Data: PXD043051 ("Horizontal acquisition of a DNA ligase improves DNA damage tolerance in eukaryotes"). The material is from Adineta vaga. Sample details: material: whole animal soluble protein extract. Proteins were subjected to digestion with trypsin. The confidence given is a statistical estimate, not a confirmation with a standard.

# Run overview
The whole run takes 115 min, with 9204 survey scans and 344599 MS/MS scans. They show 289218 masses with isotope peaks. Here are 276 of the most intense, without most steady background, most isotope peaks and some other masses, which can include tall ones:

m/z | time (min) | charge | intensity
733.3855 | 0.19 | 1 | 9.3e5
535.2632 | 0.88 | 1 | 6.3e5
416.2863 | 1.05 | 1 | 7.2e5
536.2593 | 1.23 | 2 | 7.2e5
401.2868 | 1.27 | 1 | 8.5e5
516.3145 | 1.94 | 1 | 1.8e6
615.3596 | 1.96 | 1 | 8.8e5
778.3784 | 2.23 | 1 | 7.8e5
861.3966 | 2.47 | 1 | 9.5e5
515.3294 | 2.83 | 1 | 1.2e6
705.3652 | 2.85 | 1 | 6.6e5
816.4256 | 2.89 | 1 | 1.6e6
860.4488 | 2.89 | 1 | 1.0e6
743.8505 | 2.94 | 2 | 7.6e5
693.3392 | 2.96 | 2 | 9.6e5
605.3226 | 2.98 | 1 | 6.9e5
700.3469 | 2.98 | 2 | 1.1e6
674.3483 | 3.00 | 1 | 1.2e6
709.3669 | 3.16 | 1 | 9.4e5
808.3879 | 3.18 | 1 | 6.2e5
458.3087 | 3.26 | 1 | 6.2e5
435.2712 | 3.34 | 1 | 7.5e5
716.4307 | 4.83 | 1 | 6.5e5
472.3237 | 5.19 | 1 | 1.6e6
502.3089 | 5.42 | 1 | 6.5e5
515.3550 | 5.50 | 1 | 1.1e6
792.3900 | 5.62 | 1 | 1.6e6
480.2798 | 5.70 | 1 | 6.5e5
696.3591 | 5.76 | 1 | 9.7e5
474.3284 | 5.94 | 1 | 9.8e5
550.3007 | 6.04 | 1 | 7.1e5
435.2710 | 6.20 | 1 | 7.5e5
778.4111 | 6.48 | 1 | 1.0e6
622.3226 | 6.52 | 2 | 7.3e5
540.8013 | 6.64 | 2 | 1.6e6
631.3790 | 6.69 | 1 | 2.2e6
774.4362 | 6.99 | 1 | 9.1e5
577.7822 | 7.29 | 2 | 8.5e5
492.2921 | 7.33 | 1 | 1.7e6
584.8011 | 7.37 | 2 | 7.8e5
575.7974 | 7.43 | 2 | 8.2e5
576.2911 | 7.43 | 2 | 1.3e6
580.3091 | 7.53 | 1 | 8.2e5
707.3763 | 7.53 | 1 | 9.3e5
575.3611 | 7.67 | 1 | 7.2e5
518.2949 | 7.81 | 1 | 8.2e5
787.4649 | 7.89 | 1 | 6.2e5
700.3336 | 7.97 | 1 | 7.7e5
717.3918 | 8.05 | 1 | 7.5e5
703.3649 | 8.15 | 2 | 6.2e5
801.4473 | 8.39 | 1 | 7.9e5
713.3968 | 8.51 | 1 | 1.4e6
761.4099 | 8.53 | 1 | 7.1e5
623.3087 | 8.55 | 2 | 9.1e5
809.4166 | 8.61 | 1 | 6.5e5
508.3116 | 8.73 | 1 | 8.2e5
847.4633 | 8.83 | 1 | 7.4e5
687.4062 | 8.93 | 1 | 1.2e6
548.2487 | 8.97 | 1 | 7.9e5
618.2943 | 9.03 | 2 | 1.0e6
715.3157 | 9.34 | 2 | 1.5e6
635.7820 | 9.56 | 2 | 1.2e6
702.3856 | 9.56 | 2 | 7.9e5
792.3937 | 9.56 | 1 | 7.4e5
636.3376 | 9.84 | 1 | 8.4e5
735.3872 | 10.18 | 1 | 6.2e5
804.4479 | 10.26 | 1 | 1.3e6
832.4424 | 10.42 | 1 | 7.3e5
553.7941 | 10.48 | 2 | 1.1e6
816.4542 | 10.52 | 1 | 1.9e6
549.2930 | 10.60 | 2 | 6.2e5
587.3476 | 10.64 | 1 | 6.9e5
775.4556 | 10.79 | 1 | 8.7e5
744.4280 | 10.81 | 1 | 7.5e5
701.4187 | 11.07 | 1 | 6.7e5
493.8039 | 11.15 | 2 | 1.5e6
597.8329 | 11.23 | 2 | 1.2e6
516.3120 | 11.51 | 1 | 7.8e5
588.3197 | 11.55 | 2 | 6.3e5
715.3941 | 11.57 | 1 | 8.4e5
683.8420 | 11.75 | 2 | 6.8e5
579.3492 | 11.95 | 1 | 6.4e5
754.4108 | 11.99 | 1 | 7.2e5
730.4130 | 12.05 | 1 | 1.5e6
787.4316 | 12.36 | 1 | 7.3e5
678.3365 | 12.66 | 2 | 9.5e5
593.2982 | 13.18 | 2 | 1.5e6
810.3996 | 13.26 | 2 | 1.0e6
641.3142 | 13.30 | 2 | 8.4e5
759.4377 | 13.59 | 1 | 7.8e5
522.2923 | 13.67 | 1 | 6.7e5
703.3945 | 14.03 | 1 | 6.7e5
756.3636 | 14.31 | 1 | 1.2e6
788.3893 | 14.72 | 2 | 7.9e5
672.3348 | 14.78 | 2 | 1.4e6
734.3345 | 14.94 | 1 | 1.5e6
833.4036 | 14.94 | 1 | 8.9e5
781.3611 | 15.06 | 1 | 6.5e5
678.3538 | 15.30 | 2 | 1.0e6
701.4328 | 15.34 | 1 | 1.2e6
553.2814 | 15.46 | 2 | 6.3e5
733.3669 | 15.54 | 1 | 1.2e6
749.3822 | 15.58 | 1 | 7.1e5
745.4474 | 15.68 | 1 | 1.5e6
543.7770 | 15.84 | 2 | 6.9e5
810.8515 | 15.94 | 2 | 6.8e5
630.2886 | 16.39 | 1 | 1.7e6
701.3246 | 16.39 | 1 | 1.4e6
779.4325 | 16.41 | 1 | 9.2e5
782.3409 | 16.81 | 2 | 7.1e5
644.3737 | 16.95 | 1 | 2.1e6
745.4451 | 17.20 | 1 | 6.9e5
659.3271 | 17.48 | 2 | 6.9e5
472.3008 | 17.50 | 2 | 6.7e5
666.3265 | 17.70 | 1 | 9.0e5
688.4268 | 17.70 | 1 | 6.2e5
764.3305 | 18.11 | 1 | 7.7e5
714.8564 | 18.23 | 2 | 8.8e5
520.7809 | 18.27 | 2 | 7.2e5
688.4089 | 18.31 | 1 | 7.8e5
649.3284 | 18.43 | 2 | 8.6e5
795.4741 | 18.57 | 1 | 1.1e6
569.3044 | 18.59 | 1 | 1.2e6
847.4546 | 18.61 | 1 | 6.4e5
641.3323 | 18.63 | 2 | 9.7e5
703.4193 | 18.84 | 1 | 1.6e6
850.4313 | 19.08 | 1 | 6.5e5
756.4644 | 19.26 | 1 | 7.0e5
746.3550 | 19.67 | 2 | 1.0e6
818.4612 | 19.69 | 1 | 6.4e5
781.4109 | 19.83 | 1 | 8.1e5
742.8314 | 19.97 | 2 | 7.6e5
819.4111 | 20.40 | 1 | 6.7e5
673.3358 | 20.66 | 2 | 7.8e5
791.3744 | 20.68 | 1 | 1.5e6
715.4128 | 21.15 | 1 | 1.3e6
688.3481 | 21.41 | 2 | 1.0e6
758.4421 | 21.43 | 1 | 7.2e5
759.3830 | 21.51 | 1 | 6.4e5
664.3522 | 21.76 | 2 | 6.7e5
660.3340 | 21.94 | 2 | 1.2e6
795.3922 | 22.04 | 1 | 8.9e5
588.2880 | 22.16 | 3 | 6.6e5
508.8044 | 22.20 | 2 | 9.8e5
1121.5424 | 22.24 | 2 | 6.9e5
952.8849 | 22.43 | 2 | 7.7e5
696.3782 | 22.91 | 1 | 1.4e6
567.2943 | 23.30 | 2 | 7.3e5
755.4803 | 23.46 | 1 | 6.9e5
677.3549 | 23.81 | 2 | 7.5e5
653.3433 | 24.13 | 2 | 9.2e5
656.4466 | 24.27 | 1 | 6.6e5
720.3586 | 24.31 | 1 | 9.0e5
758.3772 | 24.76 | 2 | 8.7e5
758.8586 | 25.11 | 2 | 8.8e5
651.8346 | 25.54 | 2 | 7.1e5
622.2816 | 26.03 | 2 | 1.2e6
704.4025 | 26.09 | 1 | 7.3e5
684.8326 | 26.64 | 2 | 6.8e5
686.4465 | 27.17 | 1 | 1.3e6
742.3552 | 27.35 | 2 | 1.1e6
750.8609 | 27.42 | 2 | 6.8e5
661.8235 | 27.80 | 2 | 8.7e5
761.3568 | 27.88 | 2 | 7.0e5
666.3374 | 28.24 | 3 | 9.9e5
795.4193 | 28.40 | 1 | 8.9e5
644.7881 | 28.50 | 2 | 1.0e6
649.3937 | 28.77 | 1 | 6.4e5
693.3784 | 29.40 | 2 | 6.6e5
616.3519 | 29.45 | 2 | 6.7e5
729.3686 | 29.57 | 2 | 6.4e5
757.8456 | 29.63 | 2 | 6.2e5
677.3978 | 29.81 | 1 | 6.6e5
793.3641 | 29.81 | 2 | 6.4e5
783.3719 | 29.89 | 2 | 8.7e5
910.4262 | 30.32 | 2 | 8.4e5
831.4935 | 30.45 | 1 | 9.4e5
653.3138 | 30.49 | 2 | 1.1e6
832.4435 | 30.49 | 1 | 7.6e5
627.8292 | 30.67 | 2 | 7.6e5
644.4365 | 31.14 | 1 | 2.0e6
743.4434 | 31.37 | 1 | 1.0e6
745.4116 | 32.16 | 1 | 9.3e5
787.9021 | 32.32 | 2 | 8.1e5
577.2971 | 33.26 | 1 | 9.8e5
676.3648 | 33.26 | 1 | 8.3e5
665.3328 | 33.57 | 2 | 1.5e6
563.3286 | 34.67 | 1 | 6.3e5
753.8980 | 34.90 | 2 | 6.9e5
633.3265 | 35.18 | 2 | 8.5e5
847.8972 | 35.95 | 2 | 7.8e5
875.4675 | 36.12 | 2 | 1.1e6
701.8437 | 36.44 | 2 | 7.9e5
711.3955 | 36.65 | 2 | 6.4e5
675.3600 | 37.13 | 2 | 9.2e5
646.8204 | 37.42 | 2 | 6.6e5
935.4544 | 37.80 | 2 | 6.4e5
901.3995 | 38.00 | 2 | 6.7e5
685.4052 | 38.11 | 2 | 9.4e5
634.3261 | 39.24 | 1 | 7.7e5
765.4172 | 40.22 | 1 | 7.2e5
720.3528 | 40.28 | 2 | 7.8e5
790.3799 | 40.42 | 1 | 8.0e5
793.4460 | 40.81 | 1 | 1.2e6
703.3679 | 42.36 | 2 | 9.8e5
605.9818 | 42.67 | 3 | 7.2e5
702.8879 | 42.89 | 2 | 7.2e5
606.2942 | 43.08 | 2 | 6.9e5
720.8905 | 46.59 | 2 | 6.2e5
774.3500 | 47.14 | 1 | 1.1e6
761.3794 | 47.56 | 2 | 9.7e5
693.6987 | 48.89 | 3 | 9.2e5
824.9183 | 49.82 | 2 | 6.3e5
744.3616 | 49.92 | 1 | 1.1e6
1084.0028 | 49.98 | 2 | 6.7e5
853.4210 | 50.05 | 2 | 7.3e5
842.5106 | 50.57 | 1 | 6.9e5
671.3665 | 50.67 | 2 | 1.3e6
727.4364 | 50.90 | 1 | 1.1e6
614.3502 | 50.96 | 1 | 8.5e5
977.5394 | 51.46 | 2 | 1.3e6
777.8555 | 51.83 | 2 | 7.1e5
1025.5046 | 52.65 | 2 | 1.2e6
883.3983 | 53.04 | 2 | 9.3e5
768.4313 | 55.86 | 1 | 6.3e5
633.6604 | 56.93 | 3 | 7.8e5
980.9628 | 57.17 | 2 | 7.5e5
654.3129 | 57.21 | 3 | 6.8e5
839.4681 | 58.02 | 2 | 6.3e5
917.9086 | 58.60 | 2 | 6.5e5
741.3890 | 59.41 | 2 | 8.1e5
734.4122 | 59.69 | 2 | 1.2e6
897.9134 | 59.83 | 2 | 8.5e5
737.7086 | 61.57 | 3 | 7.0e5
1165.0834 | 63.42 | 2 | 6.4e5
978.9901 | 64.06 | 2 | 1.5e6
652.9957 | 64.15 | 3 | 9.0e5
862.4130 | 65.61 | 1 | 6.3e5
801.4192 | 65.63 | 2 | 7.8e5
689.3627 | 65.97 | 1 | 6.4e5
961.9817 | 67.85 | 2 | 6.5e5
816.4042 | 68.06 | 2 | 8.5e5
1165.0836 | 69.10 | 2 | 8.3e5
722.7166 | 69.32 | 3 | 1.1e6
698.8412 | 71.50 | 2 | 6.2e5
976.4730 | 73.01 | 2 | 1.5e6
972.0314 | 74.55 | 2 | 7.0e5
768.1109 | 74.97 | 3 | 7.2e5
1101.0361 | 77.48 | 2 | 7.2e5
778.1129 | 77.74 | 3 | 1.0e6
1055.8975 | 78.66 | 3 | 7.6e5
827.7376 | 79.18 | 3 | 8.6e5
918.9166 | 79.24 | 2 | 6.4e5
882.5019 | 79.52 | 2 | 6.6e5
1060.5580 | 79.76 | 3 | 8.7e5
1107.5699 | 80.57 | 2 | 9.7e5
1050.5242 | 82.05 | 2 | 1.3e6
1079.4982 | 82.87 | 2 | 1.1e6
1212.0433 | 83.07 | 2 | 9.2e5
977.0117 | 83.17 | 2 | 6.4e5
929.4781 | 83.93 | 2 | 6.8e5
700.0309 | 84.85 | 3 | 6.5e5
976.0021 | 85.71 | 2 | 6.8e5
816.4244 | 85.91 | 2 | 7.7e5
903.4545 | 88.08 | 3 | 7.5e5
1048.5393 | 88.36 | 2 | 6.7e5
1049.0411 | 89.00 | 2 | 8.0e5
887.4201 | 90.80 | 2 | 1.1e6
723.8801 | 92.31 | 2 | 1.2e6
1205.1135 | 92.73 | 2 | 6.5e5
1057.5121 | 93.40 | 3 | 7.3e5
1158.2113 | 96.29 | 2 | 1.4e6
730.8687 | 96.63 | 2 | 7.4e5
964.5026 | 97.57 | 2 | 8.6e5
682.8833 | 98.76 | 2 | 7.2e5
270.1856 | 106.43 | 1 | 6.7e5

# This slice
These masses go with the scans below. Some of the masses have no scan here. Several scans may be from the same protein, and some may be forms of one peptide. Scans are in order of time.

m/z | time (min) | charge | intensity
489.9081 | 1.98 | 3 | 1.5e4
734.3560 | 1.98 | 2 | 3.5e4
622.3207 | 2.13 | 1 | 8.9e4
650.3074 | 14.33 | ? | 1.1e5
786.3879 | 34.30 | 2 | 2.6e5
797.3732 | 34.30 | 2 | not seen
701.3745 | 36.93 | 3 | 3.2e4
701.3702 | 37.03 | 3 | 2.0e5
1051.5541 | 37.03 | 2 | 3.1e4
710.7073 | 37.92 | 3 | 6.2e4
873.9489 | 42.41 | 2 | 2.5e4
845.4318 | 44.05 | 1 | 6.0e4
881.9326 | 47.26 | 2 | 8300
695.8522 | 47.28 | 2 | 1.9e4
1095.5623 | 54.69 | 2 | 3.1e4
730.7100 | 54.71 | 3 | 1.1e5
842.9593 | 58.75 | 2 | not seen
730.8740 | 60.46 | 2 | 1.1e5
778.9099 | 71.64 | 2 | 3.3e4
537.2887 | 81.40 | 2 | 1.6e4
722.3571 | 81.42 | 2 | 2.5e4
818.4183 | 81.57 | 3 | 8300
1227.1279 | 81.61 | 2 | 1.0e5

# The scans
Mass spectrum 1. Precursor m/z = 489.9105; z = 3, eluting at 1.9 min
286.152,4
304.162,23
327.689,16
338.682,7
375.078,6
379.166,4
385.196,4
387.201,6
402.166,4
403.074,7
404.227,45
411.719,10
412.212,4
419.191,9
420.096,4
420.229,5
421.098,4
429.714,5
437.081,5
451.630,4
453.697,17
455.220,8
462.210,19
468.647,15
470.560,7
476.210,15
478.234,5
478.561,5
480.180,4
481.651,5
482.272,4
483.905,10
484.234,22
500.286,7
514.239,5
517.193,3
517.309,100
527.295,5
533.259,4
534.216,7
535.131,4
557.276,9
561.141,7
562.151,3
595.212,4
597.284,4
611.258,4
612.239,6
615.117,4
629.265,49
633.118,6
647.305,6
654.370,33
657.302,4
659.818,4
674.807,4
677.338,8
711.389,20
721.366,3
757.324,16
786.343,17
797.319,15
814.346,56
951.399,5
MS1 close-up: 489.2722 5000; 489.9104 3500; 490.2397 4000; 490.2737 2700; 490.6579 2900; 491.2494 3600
Peptide matches:
* NNREDQGHLQTR (99%)
Protein: Clathrin heavy chain (IZO911_LOCUS37828, A0A818KBX3, Adineta steineri)
Identified fragments: y3 at 404.227, y4 at 517.309, y5 at 654.370, y5^2 at 327.689, y6 at 711.389, y7^2 at 420.229, y11^2 at 677.338, b3 at 385.196, b4 at 514.239, b5 at 629.265, b6 at 757.324, b6^2 at 379.166, b7 at 814.346, b8 at 951.399, b8^2 at 476.210, b11^2 at 647.305, y3-17 at 387.201, y4-17 at 500.286, y7-17^2 at 411.719, y9-18^2 at 533.259, b5-18 at 611.258, b5-17 at 612.239, b7-17 at 797.319, parent-18^3 at 483.905, parent-17^3 at 484.234, int RE at 286.152

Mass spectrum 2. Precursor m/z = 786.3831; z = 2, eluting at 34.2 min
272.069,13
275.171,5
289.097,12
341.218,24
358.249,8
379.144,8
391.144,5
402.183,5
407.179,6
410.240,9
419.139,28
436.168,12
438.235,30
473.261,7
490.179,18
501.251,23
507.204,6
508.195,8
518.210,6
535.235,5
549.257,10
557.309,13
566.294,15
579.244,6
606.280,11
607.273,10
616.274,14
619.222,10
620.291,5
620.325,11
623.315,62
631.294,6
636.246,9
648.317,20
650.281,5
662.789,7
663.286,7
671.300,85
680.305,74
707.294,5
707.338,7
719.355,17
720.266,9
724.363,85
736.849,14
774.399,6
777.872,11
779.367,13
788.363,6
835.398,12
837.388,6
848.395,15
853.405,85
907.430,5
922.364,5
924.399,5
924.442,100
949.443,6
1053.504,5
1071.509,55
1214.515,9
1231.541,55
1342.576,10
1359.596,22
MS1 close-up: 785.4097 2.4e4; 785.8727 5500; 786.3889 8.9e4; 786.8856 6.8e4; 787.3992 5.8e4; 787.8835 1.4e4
Peptide matches:
* VIQC(cam)FAETGQYQK (99%)
Protein: Clathrin heavy chain (IZO911_LOCUS37828, A0A818KBX3, Adineta steineri)
Identified fragments: y2 at 275.171, y3 at 438.235, y4 at 566.294, y5 at 623.315, y6 at 724.363, y7 at 853.405, y8 at 924.442, y9 at 1071.509, y10 at 1231.541, y10^2 at 616.274, y11 at 1359.596, y11^2 at 680.305, y12^2 at 736.849, b3 at 341.218, b4 at 501.251, b5 at 648.317, b6 at 719.355, b7 at 848.395, b8 at 949.443, y6-17 at 707.338, y7-18 at 835.398, y9-18 at 1053.504, y10-17 at 1214.515, y10-18^2 at 607.273, y11-17 at 1342.576, y11-18^2 at 671.300, b5-17 at 631.294, a5 at 620.325, parent-17^2 at 777.872, int QC(cam) at 289.097, int C(cam)FA at 379.144, int IQC(cam) at 402.183, int QC(cam)F at 436.168, int QC(cam)FA at 507.204

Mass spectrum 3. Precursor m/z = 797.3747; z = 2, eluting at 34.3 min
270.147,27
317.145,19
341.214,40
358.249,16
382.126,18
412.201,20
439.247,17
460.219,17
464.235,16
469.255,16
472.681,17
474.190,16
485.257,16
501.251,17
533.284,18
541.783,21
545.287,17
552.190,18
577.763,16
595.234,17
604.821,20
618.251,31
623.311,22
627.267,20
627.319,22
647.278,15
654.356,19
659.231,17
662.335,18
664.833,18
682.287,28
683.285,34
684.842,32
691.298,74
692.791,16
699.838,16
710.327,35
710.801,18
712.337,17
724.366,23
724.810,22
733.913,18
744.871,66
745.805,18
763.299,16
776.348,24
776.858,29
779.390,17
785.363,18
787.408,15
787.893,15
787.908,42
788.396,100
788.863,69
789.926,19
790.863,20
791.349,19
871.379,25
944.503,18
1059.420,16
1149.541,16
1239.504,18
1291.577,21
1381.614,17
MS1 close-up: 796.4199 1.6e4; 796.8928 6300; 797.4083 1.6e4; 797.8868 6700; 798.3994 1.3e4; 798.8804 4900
Peptide matches:
* VIQC(cam)FAETGQYQK, carrying a sodium ion in place of a proton (+21.982 Da) at an undetermined site (40%)
Protein: Clathrin heavy chain (IZO911_LOCUS37828, A0A818KBX3, Adineta steineri), if the peptide is right
Identified fragments: y5 at 623.311, y6 at 724.366, y10^2 at 627.267, y11^2 at 691.298, b4 at 501.251, y11-18^2 at 682.287, parent-17^2 at 788.863

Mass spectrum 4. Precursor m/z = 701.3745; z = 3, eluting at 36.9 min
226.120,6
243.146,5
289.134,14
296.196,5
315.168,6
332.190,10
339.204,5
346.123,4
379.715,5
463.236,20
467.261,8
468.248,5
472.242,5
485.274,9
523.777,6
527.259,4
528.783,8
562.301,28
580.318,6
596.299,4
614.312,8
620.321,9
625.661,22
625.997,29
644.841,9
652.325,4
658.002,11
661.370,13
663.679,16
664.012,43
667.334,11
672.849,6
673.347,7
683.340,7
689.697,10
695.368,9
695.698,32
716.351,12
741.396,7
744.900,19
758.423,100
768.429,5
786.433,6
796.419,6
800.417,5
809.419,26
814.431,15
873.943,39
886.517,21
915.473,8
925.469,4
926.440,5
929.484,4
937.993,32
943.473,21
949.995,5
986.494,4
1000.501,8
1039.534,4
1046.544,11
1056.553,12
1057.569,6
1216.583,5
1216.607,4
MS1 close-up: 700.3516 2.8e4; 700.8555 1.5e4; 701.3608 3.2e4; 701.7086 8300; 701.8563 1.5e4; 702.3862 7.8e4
Peptide matches:
* LNKEESIELC(cam)KPVVMQGK (99%)
Protein: Clathrin heavy chain (IZO911_LOCUS37828, A0A818KBX3, Adineta steineri)
Identified fragments: y3 at 332.190, y4 at 463.236, y5 at 562.301, y6 at 661.370, y7 at 758.423, y7^2 at 379.715, y8 at 886.517, y9 at 1046.544, y9^2 at 523.777, y10^2 at 580.318, y11^2 at 644.841, y13^2 at 744.900, y14^2 at 809.419, y15^2 at 873.943, y16^2 at 937.993, y16^3 at 625.661, y17^3 at 663.679, b4 at 485.274, b5 at 614.312, b7 at 814.431, b8 at 943.473, b8^2 at 472.242, b9 at 1056.553, b9^2 at 528.783, b10 at 1216.583, b11^2 at 672.849, b16^2 at 949.995, y3-17 at 315.168, y7-17 at 741.396, y14-18^2 at 800.417, y16-17^2 at 929.484, y17-17^2 at 986.494, b3-17 at 339.204, b4-18 at 467.261, b4-17 at 468.248, b5-18 at 596.299, b6-18 at 683.340, b7-18 at 796.419, b8-18 at 925.469, b8-17 at 926.440, b9-17 at 1039.534, a7 at 786.433, a8 at 915.473, parent-18^3 at 695.368, parent-17^3 at 695.698, int NK at 243.146, int C(cam)K at 289.134, int PVV at 296.196, int EES at 346.123, y16^3 M+1 at 625.997, b11^2 M+1 at 673.347

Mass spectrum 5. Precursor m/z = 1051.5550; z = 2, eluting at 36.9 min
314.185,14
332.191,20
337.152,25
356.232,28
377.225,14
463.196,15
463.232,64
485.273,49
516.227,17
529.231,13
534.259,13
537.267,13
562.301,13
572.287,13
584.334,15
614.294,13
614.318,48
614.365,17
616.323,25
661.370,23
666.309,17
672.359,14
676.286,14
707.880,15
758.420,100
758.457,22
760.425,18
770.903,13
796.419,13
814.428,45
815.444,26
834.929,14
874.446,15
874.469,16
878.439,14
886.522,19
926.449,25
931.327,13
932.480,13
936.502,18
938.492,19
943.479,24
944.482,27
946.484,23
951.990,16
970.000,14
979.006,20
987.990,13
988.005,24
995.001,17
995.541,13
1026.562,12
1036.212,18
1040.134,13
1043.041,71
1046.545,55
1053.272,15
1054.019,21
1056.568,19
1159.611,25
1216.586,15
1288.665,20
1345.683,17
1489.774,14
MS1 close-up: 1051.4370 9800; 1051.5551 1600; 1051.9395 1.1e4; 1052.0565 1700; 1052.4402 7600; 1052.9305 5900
The same neutral mass as scan 4, in a different charge state and at about the same time. Shared peaks include scan 4's b10, y3, y4, y5, y6, y7, y8 and y9.
Peptide matches:
* LNKEESIELC(cam)KPVVMQGK (99%)
Protein: Clathrin heavy chain (IZO911_LOCUS37828, A0A818KBX3, Adineta steineri)
Identified fragments: y3 at 332.191, y4 at 463.232, y5 at 562.301, y6 at 661.370, y7 at 758.420, y8 at 886.522, y9 at 1046.545, y10 at 1159.611, y11 at 1288.665, y17^2 at 995.001, b3 at 356.232, b4 at 485.273, b5 at 614.318, b7 at 814.428, b8 at 943.479, b9 at 1056.568, b10 at 1216.586, b13^2 at 770.903, b7-18 at 796.419, b8-17 at 926.449, b17-17^2 at 970.000, parent-17^2 at 1043.041, b8 M+1 at 944.482

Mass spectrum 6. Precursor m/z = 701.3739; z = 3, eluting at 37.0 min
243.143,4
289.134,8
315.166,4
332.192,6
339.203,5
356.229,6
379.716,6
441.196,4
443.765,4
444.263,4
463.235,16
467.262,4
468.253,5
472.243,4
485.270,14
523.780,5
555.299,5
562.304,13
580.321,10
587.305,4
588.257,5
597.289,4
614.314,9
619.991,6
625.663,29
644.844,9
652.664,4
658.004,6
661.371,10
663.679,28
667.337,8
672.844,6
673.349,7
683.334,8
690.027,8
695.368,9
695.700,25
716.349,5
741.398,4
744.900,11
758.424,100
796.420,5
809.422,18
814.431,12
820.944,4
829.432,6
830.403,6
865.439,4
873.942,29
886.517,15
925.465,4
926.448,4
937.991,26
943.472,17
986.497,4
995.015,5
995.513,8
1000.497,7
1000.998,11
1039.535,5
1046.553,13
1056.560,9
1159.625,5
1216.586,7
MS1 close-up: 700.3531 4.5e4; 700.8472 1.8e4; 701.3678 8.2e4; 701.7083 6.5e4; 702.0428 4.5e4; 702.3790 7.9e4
Same precursor as scan 4 and at about the same time. Recurring here: scan 4's y10^2, y11^2, y13^2, y14^2, y15^2, y16^2, y16^3 and y17^3.
Peptide matches:
* LNKEESIELC(cam)KPVVMQGK (99%)
Protein: Clathrin heavy chain (IZO911_LOCUS37828, A0A818KBX3, Adineta steineri)
Identified fragments: y3 at 332.192, y4 at 463.235, y5 at 562.304, y6 at 661.371, y7 at 758.424, y7^2 at 379.716, y8 at 886.517, y8^2 at 443.765, y9 at 1046.553, y9^2 at 523.780, y10 at 1159.625, y10^2 at 580.321, y11^2 at 644.844, y13^2 at 744.900, y14^2 at 809.422, y15^2 at 873.942, y16^2 at 937.991, y16^3 at 625.663, y17^2 at 995.015, y17^3 at 663.679, b3 at 356.229, b4 at 485.270, b4^2 at 243.143, b5 at 614.314, b7 at 814.431, b8 at 943.472, b8^2 at 472.243, b9 at 1056.560, b10 at 1216.586, b11^2 at 672.844, y3-17 at 315.166, y7-17 at 741.398, y15-17^2 at 865.439, y17-17^2 at 986.497, b3-17 at 339.203, b4-18 at 467.262, b5-17 at 597.289, b6-18 at 683.334, b7-18 at 796.420, b8-18 at 925.465, b8-17 at 926.448, b9-17 at 1039.535, parent-18^3 at 695.368, parent-17^3 at 695.700, int C(cam)K at 289.134, int PVVMQ at 555.299, y8^2 M+1 at 444.263, b11^2 M+1 at 673.349, y17^2 M+1 at 995.513

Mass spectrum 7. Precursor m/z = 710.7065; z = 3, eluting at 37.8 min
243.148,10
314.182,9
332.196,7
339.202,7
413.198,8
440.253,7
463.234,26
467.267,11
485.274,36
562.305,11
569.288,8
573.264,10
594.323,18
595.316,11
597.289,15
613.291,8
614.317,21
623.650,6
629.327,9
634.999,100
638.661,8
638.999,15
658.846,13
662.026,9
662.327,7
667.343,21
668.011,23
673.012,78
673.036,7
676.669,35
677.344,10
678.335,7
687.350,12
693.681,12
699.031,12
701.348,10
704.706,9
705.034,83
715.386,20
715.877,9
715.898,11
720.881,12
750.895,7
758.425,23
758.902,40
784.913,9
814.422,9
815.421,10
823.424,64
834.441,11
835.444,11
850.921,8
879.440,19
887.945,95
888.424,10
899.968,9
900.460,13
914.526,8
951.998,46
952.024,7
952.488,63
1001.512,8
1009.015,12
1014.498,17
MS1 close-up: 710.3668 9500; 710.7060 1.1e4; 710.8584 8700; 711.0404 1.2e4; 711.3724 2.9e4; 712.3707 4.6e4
Peptide matches: no confident match

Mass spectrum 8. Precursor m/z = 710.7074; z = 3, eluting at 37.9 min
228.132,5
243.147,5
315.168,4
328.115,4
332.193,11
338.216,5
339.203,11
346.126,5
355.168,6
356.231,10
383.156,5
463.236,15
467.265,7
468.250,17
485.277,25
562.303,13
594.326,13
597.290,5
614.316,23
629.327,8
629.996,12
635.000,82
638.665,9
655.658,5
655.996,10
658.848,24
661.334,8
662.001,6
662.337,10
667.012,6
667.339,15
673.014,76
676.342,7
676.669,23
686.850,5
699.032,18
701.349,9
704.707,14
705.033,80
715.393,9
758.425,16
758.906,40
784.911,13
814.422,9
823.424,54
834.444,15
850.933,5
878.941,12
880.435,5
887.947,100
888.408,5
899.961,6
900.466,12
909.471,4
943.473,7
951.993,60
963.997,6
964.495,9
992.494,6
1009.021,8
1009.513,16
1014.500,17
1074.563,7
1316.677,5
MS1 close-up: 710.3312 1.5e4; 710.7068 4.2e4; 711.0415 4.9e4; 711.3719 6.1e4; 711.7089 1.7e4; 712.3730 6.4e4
Peptide matches: no peptide assigned

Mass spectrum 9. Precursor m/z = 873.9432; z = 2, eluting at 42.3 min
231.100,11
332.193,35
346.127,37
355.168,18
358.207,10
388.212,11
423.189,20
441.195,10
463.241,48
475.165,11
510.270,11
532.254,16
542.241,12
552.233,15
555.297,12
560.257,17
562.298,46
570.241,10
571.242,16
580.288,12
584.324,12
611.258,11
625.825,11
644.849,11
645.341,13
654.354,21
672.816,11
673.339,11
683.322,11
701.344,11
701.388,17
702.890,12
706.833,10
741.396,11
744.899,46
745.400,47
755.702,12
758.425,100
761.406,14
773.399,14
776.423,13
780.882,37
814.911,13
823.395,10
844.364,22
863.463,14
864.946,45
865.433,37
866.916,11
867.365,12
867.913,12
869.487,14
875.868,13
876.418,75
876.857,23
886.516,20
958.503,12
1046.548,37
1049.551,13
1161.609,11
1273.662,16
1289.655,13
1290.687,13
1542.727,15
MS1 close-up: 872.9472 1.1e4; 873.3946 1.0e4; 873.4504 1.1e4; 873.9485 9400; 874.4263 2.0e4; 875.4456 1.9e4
Compared with scan 5, this peptide measures about 355.22 Da lighter. The peaks in common include scan 5's y3, y4, y5, y7, y8 and y9. Shifted by that mass: that scan's b9 to 701.344 (b6 here).
Peptide matches:
* EESIELC(cam)KPVVMQGK (99%)
Protein: Clathrin heavy chain (IZO911_LOCUS37828, A0A818KBX3, Adineta steineri)
Identified fragments: y3 at 332.193, y4 at 463.241, y5 at 562.298, y7 at 758.425, y8 at 886.516, y9 at 1046.548, y11^2 at 644.849, y12^2 at 701.388, y13^2 at 744.899, b3 at 346.127, b6 at 701.344, y7-17 at 741.396, y8-17 at 869.487, b4-18 at 441.195, b5-18 at 570.241, b6-18 at 683.322, a2 at 231.100, a6 at 673.339, parent-18^2 at 864.946, parent-17^2 at 865.433, int PVVMQ at 555.297, y13^2 M+1 at 745.400

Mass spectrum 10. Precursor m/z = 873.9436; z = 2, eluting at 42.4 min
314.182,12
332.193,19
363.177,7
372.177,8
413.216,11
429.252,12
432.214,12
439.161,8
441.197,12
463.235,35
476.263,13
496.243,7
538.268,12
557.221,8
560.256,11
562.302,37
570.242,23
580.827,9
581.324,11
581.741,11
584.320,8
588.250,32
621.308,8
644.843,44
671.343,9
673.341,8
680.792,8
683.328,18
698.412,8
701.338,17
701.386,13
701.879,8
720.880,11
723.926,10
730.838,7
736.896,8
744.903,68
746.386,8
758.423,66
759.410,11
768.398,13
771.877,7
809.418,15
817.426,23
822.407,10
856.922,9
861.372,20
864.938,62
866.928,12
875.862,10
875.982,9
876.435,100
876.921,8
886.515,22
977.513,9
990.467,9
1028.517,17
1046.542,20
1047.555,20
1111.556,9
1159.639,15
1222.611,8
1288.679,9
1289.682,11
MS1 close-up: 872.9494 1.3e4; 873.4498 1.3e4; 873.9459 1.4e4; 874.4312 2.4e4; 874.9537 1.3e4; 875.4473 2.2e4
The same precursor as scan 9 and at about the same time. The peaks in common include scan 9's y4, y5, y7, y8, y9, y11^2, y12^2 and y13^2.
Peptide matches:
* EESIELC(cam)KPVVMQGK (99%)
Protein: Clathrin heavy chain (IZO911_LOCUS37828, A0A818KBX3, Adineta steineri)
Identified fragments: y3 at 332.193, y4 at 463.235, y5 at 562.302, y7 at 758.423, y8 at 886.515, y9 at 1046.542, y10 at 1159.639, y11 at 1288.679, y11^2 at 644.843, y12^2 at 701.386, y13^2 at 744.903, y14^2 at 809.418, b5 at 588.250, b6 at 701.338, b7 at 861.372, y3-18 at 314.182, b4-18 at 441.197, b5-18 at 570.242, b6-18 at 683.328, a5 at 560.256, a6 at 673.341, parent-18^2 at 864.938, y11 M+1 at 1289.682

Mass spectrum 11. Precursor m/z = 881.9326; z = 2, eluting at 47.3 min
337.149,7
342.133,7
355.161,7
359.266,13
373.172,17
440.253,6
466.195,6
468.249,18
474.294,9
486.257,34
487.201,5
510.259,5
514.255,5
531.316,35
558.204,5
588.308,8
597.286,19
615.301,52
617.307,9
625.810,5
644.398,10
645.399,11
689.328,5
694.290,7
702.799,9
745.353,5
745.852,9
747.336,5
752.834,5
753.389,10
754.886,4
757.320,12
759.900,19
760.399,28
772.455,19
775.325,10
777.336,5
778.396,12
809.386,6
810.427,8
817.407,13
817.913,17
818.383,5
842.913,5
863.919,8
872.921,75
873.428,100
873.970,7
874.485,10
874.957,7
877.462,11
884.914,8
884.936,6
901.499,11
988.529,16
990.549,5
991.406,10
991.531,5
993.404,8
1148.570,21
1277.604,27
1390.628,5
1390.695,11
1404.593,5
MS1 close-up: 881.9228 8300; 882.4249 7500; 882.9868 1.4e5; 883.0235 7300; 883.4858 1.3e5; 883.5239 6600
Peptide matches:
* EDKLEC(cam)SEQLGDLVK (99%)
Protein: Clathrin heavy chain (IZO911_LOCUS37828, A0A818KBX3, Adineta steineri)
Identified fragments: y3 at 359.266, y4 at 474.294, y5 at 531.316, y6 at 644.398, y7 at 772.455, y8 at 901.499, y9 at 988.529, y10 at 1148.570, y11 at 1277.604, y12 at 1390.695, y13^2 at 759.900, y14^2 at 817.407, b3 at 373.172, b4 at 486.257, b5 at 615.301, b6 at 775.325, b8 at 991.406, b12 at 1404.593, b12^2 at 702.799, b3-18 at 355.161, b4-18 at 468.249, b5-18 at 597.286, b6-18 at 757.320, b8-18^2 at 487.201, b12-17^2 at 694.290, a6 at 747.336, parent-18^2 at 872.921, parent-17^2 at 873.428, y13^2 M+1 at 760.399, y14^2 M+1 at 817.913

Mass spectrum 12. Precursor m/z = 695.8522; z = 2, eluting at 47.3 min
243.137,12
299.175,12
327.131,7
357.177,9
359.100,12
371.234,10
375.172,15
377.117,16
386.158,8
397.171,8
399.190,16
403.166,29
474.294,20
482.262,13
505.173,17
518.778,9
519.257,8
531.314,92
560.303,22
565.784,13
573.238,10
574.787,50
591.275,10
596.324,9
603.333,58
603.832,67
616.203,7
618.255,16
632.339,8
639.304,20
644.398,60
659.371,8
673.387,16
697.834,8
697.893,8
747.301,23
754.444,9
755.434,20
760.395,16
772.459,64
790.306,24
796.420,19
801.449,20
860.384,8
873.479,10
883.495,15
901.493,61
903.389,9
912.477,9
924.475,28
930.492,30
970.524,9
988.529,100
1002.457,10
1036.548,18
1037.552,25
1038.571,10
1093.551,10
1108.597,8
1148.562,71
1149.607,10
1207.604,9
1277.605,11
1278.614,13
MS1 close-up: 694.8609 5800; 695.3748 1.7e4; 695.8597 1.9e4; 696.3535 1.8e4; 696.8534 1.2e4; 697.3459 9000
Against scan 11, this peptide measures about 372.16 Da lighter. The peaks in common include that scan's y4, y5, y6, y7, y8, y9, y10 and y11. Shifted by that mass: scan 11's b5 to 243.137 (b2 here), b6 to 403.166 (b3 here).
Peptide matches:
* LEC(cam)SEQLGDLVK (99%)
Protein: Clathrin heavy chain (IZO911_LOCUS37828, A0A818KBX3, Adineta steineri)
Identified fragments: y4 at 474.294, y5 at 531.314, y6 at 644.398, y7 at 772.459, y8 at 901.493, y9 at 988.529, y10 at 1148.562, y10^2 at 574.787, y11 at 1277.605, y11^2 at 639.304, b2 at 243.137, b3 at 403.166, b6 at 747.301, b7 at 860.384, y7-18 at 754.444, y7-17 at 755.434, y8-18 at 883.495, y9-18 at 970.524, y10-18^2 at 565.784, a3 at 375.172, int C(cam)SEQ at 505.173, y11 M+1 at 1278.614

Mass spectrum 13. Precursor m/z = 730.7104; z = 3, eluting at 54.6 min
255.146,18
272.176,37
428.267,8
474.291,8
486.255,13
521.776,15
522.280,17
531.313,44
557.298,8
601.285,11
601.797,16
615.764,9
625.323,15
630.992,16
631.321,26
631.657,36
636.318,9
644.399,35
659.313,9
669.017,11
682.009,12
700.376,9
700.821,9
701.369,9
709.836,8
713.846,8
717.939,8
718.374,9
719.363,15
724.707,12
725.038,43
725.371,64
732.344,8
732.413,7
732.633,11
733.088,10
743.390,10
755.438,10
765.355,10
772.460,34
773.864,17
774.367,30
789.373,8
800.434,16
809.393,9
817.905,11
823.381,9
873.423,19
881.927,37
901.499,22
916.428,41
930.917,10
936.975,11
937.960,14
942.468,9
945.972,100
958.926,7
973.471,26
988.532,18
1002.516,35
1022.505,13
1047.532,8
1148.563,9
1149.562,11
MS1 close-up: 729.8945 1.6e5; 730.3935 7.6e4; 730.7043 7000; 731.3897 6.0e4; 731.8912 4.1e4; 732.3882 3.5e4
Against scan 11, the neutral mass is about 427.26 Da heavier. Recurring here: that scan's y4, y5, y6, y7, y8, y9 and y10. Moved by the same mass, divided by the ion's charge: that scan's b3 to 800.434 (b6 here), b12^2 to 916.428 (b15^2 here).
Peptide matches:
* WLKEDKLEC(cam)SEQLGDLVK (99%)
Protein: Clathrin heavy chain (IZO911_LOCUS37828, A0A818KBX3, Adineta steineri)
Identified fragments: y4 at 474.291, y5 at 531.313, y6 at 644.399, y7 at 772.460, y8 at 901.499, y9 at 988.532, y10 at 1148.563, y15^2 at 881.927, y16^2 at 945.972, y16^3 at 630.992, y17^2 at 1002.516, b3 at 428.267, b4 at 557.298, b6 at 800.434, b8^2 at 521.776, b9^2 at 601.797, b11^2 at 709.836, b12^2 at 773.864, b15^2 at 916.428, b17^2 at 1022.505, y7-17 at 755.438, y9-17^2 at 486.255, y15-17^2 at 873.423, y16-18^2 at 936.975, b10-18^2 at 636.318, b11-18^2 at 700.821, b12-17^2 at 765.355, a2 at 272.176, parent-18^3 at 724.707, parent-17^3 at 725.038, b8^2 M+1 at 522.280, y16^3 M+1 at 631.321, y16^3 M+2 at 631.657, parent-17^3 M+1 at 725.371, b12^2 M+1 at 774.367, y10 M+1 at 1149.562

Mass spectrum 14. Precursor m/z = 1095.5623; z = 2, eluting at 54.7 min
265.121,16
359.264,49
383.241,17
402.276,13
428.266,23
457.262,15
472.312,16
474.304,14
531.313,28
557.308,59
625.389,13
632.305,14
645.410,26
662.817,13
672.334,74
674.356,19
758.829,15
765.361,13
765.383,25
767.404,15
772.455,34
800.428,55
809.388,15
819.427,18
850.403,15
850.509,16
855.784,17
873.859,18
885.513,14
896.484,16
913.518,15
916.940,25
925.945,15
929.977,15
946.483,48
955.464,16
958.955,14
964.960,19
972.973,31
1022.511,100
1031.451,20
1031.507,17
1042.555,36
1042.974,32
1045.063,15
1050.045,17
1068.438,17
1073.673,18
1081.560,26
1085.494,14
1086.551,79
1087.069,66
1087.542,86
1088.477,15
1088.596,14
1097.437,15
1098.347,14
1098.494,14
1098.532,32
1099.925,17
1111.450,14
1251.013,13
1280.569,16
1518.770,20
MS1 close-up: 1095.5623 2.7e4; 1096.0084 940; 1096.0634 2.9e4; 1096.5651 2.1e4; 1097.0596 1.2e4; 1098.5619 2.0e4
The same neutral mass as scan 13, at another charge and at about the same time. The peaks in common include scan 13's b3, b4, b6, b17^2, y5 and y7.
Peptide matches:
* WLKEDKLEC(cam)SEQLGDLVK (99%)
Protein: Clathrin heavy chain (IZO911_LOCUS37828, A0A818KBX3, Adineta steineri)
Identified fragments: y3 at 359.264, y5 at 531.313, y7 at 772.455, y13 at 1518.770, b3 at 428.266, b4 at 557.308, b5 at 672.334, b6 at 800.428, b7 at 913.518, b8 at 1042.555, b16^2 at 972.973, b17^2 at 1022.511, y4-17 at 457.262, b7-17 at 896.484, b14-17^2 at 850.403, a7 at 885.513, parent-18^2 at 1086.551

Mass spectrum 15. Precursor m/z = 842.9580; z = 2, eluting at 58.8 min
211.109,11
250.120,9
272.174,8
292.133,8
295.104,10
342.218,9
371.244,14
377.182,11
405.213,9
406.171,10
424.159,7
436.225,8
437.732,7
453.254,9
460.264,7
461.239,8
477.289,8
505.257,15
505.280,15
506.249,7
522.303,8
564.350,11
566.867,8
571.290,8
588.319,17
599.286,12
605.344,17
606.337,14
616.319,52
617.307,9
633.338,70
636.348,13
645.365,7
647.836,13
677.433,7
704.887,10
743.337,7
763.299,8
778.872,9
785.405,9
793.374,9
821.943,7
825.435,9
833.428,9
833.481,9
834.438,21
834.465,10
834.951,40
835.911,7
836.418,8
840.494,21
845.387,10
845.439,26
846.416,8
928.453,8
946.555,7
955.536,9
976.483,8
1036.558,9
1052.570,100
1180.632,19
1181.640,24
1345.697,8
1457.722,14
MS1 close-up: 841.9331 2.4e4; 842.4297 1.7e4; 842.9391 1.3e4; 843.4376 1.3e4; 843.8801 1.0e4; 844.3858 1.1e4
Peptide matches:
* KVNYQPDYIYLLR (99%)
Protein: Clathrin heavy chain (IZO911_LOCUS37828, A0A818KBX3, Adineta steineri)
Identified fragments: y4 at 564.350, y5 at 677.433, y6 at 840.494, y7 at 955.536, y8 at 1052.570, y9 at 1180.632, y11 at 1457.722, b3 at 342.218, b4 at 505.280, b5 at 633.338, b5-17 at 616.319, a5 at 605.344, parent-17^2 at 834.438, int VNY at 377.182, int NYQ at 406.171, y9 M+1 at 1181.640

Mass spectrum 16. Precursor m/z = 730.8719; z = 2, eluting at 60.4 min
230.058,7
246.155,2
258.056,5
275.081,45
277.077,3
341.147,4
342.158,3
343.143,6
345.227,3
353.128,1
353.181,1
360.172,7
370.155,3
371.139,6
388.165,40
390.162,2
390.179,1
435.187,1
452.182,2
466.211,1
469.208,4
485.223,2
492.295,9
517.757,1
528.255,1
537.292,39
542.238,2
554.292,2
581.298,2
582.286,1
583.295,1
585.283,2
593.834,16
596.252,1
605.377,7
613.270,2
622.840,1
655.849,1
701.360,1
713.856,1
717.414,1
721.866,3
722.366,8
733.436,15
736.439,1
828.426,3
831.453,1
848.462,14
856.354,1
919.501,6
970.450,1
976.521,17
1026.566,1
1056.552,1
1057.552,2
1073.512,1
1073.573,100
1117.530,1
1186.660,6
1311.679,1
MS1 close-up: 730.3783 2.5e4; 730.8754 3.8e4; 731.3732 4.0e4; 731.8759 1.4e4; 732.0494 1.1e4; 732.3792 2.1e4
Peptide matches:
* C(cam)NLPGADQLFVAR (99%)
Protein: Clathrin heavy chain (IZO911_LOCUS37828, A0A818KBX3, Adineta steineri)
Identified fragments: y2 at 246.155, y3 at 345.227, y4 at 492.295, y5 at 605.377, y6 at 733.436, y7 at 848.462, y8 at 919.501, y9 at 976.521, y10 at 1073.573, y10^2 at 537.292, y11 at 1186.660, y11^2 at 593.834, b2 at 275.081, b3 at 388.165, b4 at 485.223, b5 at 542.238, b6 at 613.270, b8 at 856.354, y10-17 at 1056.552, b2-17 at 258.056, b3-18 at 370.155, b3-17 at 371.139, b6-17 at 596.252, a3 at 360.172, a6 at 585.283, parent-18^2 at 721.866, parent-17^2 at 722.366, int PGAD at 341.147, int PGADQ at 469.208, int PGADQL at 582.286, y10-17 M+1 at 1057.552

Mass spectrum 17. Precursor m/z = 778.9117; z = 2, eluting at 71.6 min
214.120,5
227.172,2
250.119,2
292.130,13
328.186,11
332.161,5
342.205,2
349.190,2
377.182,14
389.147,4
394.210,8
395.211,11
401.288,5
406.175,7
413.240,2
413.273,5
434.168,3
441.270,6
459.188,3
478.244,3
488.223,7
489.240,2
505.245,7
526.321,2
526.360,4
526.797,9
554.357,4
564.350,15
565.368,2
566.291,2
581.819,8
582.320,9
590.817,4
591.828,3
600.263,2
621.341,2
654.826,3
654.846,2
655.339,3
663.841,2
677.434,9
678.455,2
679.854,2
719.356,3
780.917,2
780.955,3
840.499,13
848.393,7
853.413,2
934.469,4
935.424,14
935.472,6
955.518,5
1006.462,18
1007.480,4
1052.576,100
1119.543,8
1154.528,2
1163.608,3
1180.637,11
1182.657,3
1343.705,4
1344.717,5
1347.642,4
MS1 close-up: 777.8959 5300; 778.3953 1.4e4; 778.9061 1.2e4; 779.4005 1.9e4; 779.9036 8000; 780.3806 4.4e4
Against scan 15, this peptide measures about 128.09 Da lighter. Recurring here: that scan's y4, y5, y6, y7, y8 and y9. Moved by the same mass: scan 15's b3 to 214.120 (b2 here), b4 to 377.182 (b3 here), b5 to 505.245 (b4 here).
Peptide matches:
* VNYQPDYIYLLR (99%)
Protein: Clathrin heavy chain (IZO911_LOCUS37828, A0A818KBX3, Adineta steineri)
Identified fragments: y3 at 401.288, y4 at 564.350, y5 at 677.434, y6 at 840.499, y7 at 955.518, y8 at 1052.576, y8^2 at 526.797, y9 at 1180.637, y9^2 at 590.817, y10 at 1343.705, b2 at 214.120, b3 at 377.182, b4 at 505.245, y9-17 at 1163.608, y9-18^2 at 581.819, y10-17^2 at 663.841, b4-17 at 488.223, a3 at 349.190, int YQ at 292.130, int NYQ at 406.175, y9-18^2 M+1 at 582.320, y10 M+1 at 1344.717

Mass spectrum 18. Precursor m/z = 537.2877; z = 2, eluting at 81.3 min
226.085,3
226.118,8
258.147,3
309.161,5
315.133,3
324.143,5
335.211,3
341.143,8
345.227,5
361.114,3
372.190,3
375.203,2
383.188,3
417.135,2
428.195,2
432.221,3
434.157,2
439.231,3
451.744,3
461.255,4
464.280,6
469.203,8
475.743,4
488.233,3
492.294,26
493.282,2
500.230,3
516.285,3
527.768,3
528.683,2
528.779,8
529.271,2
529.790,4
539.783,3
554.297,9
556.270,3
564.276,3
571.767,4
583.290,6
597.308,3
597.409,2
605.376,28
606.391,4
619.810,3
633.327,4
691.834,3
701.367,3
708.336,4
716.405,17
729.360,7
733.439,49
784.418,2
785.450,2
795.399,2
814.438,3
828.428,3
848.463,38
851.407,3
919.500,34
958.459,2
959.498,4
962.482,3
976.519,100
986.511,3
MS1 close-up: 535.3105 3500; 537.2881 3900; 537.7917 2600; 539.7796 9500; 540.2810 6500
Relative to scan 16, the neutral mass is about 387.17 Da lighter. Recurring here: that scan's y3, y4, y5, y6, y7, y8 and y9.
Peptide matches:
* PGADQLFVAR (99%)
Protein: Clathrin heavy chain (IZO911_LOCUS37828, A0A818KBX3, Adineta steineri)
Identified fragments: y3 at 345.227, y4 at 492.294, y5 at 605.376, y6 at 733.439, y7 at 848.463, y8 at 919.500, y9 at 976.519, b3 at 226.118, b4 at 341.143, b5 at 469.203, b7 at 729.360, b8 at 828.428, y6-17 at 716.405, y8-17^2 at 451.744, y9-17 at 959.498, b6-18 at 564.276, a7 at 701.367, parent-17^2 at 528.779

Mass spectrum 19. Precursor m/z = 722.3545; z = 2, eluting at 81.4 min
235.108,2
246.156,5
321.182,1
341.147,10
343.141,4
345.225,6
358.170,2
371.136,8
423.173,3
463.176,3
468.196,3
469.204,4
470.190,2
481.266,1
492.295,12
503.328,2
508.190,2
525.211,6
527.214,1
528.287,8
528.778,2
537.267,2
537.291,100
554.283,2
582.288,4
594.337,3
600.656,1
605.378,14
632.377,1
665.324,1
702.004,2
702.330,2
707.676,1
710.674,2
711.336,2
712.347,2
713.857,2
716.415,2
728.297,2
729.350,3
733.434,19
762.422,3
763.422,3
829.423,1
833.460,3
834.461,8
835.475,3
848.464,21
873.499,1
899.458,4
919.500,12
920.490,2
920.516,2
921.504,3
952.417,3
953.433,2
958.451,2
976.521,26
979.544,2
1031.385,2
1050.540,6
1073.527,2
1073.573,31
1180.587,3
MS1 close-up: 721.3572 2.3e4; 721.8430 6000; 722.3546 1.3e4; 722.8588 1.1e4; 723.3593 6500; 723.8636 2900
Compared with scan 16, this peptide measures about 17.03 Da lighter. Shared peaks include that scan's y4, y5, y6, y7, y8, y9, y10 and y10^2. Moved by the same mass: that scan's b3 to 371.136, b4 to 468.196, b5 to 525.211.
Peptide matches:
* C(cam)N(-nh3)LPGADQLFVAR (75%)
Protein: Clathrin heavy chain (IZO911_LOCUS37828, A0A818KBX3, Adineta steineri), if the peptide is right
Identified fragments: y2 at 246.156, y3 at 345.225, y4 at 492.295, y5 at 605.378, y6 at 733.434, y7 at 848.464, y8 at 919.500, y9 at 976.521, y10 at 1073.573, y10^2 at 537.291, b3 at 371.136, b4 at 468.196, b5 at 525.211, b9 at 952.417, y6-17 at 716.415, y10-18^2 at 528.287, y10-17^2 at 528.778, b5-17 at 508.190, a3 at 343.141, int PGAD at 341.147, int PGADQ at 469.204, int PGADQL at 582.288

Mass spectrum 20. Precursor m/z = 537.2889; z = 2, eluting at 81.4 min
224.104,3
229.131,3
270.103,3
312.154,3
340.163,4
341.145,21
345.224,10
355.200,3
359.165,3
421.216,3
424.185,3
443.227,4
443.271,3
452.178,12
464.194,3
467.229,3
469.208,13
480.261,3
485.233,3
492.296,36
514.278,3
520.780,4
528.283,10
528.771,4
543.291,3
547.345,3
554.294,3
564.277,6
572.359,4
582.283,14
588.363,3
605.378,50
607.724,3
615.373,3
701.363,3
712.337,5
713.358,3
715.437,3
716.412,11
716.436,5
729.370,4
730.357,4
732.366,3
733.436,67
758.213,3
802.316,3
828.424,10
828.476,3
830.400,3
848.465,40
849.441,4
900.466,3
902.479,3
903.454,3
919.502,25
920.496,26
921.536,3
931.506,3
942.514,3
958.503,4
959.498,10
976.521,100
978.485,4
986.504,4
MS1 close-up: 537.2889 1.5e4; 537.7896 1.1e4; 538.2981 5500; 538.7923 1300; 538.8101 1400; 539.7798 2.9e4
Same precursor as scan 18 and at about the same time. Shared peaks include scan 18's b8, y3, y4, y5, y6, y7, y8 and y9.
Peptide matches:
* PGADQLFVAR (99%)
Protein: Clathrin heavy chain (IZO911_LOCUS37828, A0A818KBX3, Adineta steineri)
Identified fragments: y3 at 345.224, y4 at 492.296, y5 at 605.378, y6 at 733.436, y7 at 848.465, y8 at 919.502, y9 at 976.521, b4 at 341.145, b5 at 469.208, b6 at 582.283, b8 at 828.424, y2-17 at 229.131, y6-17 at 716.412, y8-17 at 902.479, y9-18 at 958.503, y9-17 at 959.498, b5-17 at 452.178, b6-18 at 564.277, b7-17 at 712.337, a6 at 554.294, parent-18^2 at 528.283, parent-17^2 at 528.771

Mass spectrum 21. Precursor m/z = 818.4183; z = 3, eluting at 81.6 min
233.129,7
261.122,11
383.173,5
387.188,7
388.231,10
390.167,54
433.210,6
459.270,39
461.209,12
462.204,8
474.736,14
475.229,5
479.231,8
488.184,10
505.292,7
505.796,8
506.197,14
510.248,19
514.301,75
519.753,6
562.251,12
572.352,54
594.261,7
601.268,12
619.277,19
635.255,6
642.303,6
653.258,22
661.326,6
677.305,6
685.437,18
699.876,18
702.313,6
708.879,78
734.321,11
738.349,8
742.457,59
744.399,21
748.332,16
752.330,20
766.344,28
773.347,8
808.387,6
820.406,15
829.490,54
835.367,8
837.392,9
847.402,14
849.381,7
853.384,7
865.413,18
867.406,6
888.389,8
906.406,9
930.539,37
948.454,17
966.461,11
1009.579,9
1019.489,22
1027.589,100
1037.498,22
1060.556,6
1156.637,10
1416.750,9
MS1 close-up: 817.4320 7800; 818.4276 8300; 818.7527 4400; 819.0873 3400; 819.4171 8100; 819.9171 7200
Peptide matches:
* ISADTMFVTAPYEPTSGIIAVNR (99%)
Protein: Clathrin heavy chain (IZO911_LOCUS37828, A0A818KBX3, Adineta steineri)
Identified fragments: y3 at 388.231, y4 at 459.270, y5 at 572.352, y6 at 685.437, y7 at 742.457, y8 at 829.490, y9 at 930.539, y10 at 1027.589, y10^2 at 514.301, y11 at 1156.637, y13 at 1416.750, y13^2 at 708.879, y14^2 at 744.399, b4 at 387.188, b6 at 619.277, b7 at 766.344, b8 at 865.413, b9 at 966.461, b10 at 1037.498, y10-18 at 1009.579, y10-18^2 at 505.292, y13-18^2 at 699.876, b6-18 at 601.268, b7-18 at 748.332, b8-18 at 847.402, b9-18 at 948.454, b10-18 at 1019.489, a7 at 738.349, int PY-28 at 233.129, int PY at 261.122, int PYE at 390.167, int TAPY at 433.210, int TMFV at 479.231, y10-18^2 M+1 at 505.796

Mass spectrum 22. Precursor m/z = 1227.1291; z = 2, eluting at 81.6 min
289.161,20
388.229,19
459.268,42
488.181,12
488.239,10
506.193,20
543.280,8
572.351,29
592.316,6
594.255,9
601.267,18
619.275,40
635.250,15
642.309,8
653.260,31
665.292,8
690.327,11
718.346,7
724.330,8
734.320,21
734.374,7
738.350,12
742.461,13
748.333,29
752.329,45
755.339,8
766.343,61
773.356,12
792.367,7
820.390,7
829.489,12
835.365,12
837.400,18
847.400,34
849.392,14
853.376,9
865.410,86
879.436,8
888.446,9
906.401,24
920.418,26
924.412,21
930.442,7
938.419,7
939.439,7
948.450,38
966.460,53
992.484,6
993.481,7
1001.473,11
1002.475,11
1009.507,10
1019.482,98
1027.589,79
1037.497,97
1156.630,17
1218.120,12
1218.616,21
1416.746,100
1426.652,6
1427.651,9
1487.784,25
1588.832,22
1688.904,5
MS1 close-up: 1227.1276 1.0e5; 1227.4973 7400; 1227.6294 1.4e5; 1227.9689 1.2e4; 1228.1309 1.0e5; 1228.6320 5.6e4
The same neutral mass as scan 21, at another charge and at about the same time. The peaks in common include that scan's y3, y4, y5, y7, y8, y10, y11 and y13.
Peptide matches:
* ISADTMFVTAPYEPTSGIIAVNR (99%)
Protein: Clathrin heavy chain (IZO911_LOCUS37828, A0A818KBX3, Adineta steineri)
Identified fragments: y2 at 289.161, y3 at 388.229, y4 at 459.268, y5 at 572.351, y7 at 742.461, y8 at 829.489, y10 at 1027.589, y11 at 1156.630, y13 at 1416.746, y14 at 1487.784, y15 at 1588.832, b5 at 488.239, b6 at 619.275, b7 at 766.343, b8 at 865.410, b9 at 966.460, b10 at 1037.497, b13 at 1426.652, b6-18 at 601.267, b7-18 at 748.333, b8-18 at 847.400, b9-18 at 948.450, b10-18 at 1019.482, a7 at 738.350, a10 at 1009.507, parent-18^2 at 1218.120, parent-17^2 at 1218.616, b13 M+1 at 1427.651

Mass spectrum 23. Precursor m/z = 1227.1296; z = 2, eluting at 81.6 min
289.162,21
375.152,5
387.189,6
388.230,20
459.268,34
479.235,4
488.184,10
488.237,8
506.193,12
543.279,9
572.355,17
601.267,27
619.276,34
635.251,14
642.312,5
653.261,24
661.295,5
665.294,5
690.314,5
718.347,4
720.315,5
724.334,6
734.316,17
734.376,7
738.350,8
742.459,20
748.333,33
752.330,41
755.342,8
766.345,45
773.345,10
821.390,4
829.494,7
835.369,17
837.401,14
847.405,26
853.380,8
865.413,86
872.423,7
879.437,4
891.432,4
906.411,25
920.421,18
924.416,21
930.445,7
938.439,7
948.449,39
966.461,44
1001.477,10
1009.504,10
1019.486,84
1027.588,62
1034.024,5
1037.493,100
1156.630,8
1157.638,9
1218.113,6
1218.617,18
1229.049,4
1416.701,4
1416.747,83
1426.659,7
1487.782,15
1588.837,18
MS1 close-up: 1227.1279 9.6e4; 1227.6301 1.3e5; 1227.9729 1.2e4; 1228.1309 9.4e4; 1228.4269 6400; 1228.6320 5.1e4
The same precursor as scan 22 and at about the same time. Recurring here: that scan's y5, y7, y8, y10, y11, y13, y14 and y15.
Peptide matches:
* ISADTMFVTAPYEPTSGIIAVNR (99%)
Protein: Clathrin heavy chain (IZO911_LOCUS37828, A0A818KBX3, Adineta steineri)
Identified fragments: y2 at 289.162, y3 at 388.230, y4 at 459.268, y5 at 572.355, y7 at 742.459, y8 at 829.494, y10 at 1027.588, y11 at 1156.630, y13 at 1416.747, y14 at 1487.782, y15 at 1588.837, y19^2 at 1034.024, b4 at 387.189, b5 at 488.237, b6 at 619.276, b7 at 766.345, b8 at 865.413, b9 at 966.461, b10 at 1037.493, b13 at 1426.659, b6-18 at 601.267, b7-18 at 748.333, b8-18 at 847.405, b9-18 at 948.449, b10-18 at 1019.486, a7 at 738.350, a10 at 1009.504, parent-18^2 at 1218.113, parent-17^2 at 1218.617, int SADT at 375.152, int TMFV at 479.235, y11 M+1 at 1157.638

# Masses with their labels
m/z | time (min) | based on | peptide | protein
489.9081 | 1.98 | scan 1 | NNREDQGHLQTR | Clathrin heavy chain (A0A818KBX3)
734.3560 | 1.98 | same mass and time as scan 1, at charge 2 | NNREDQGHLQTR | Clathrin heavy chain (A0A818KBX3)
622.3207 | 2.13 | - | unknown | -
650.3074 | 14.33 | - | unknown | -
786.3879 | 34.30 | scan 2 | VIQC(cam)FAETGQYQK | Clathrin heavy chain (A0A818KBX3)
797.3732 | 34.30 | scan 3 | VIQC(cam)FAETGQYQK + a sodium ion in place of a proton (+21.982 Da) (site open) (only a guess) | Clathrin heavy chain (A0A818KBX3), if the peptide is right
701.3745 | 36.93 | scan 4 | LNKEESIELC(cam)KPVVMQGK | Clathrin heavy chain (A0A818KBX3)
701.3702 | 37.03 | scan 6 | LNKEESIELC(cam)KPVVMQGK | Clathrin heavy chain (A0A818KBX3)
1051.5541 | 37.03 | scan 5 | LNKEESIELC(cam)KPVVMQGK | Clathrin heavy chain (A0A818KBX3)
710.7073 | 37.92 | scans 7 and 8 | unknown | -
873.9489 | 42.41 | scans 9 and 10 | EESIELC(cam)KPVVMQGK | Clathrin heavy chain (A0A818KBX3)
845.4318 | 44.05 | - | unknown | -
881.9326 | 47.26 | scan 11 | EDKLEC(cam)SEQLGDLVK | Clathrin heavy chain (A0A818KBX3)
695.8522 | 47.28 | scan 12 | LEC(cam)SEQLGDLVK | Clathrin heavy chain (A0A818KBX3)
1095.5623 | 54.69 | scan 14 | WLKEDKLEC(cam)SEQLGDLVK | Clathrin heavy chain (A0A818KBX3)
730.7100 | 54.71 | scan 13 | WLKEDKLEC(cam)SEQLGDLVK | Clathrin heavy chain (A0A818KBX3)
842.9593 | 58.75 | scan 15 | KVNYQPDYIYLLR | Clathrin heavy chain (A0A818KBX3)
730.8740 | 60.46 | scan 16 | C(cam)NLPGADQLFVAR | Clathrin heavy chain (A0A818KBX3)
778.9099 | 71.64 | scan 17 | VNYQPDYIYLLR | Clathrin heavy chain (A0A818KBX3)
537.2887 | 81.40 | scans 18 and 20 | PGADQLFVAR | Clathrin heavy chain (A0A818KBX3)
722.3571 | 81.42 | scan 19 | C(cam)N(-nh3)LPGADQLFVAR (uncertain) | Clathrin heavy chain (A0A818KBX3), if the peptide is right
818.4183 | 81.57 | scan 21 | ISADTMFVTAPYEPTSGIIAVNR | Clathrin heavy chain (A0A818KBX3)
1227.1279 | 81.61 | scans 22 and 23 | ISADTMFVTAPYEPTSGIIAVNR | Clathrin heavy chain (A0A818KBX3)

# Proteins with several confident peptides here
- Scans 1, 2, 4, 5, 6, 9, 10, 11, 12, 13, 14, 15, 16, 17, 18, 20, 21, 22 and 23: 12 peptides of Clathrin heavy chain (IZO911_LOCUS37828, A0A818KBX3, Adineta steineri). These scans cover residues 298-320, 355-367, 427-444, 451-468, 488-500, 507-519 and 572-583 of its 1672 residues. Scans 3 and 19 may belong here too.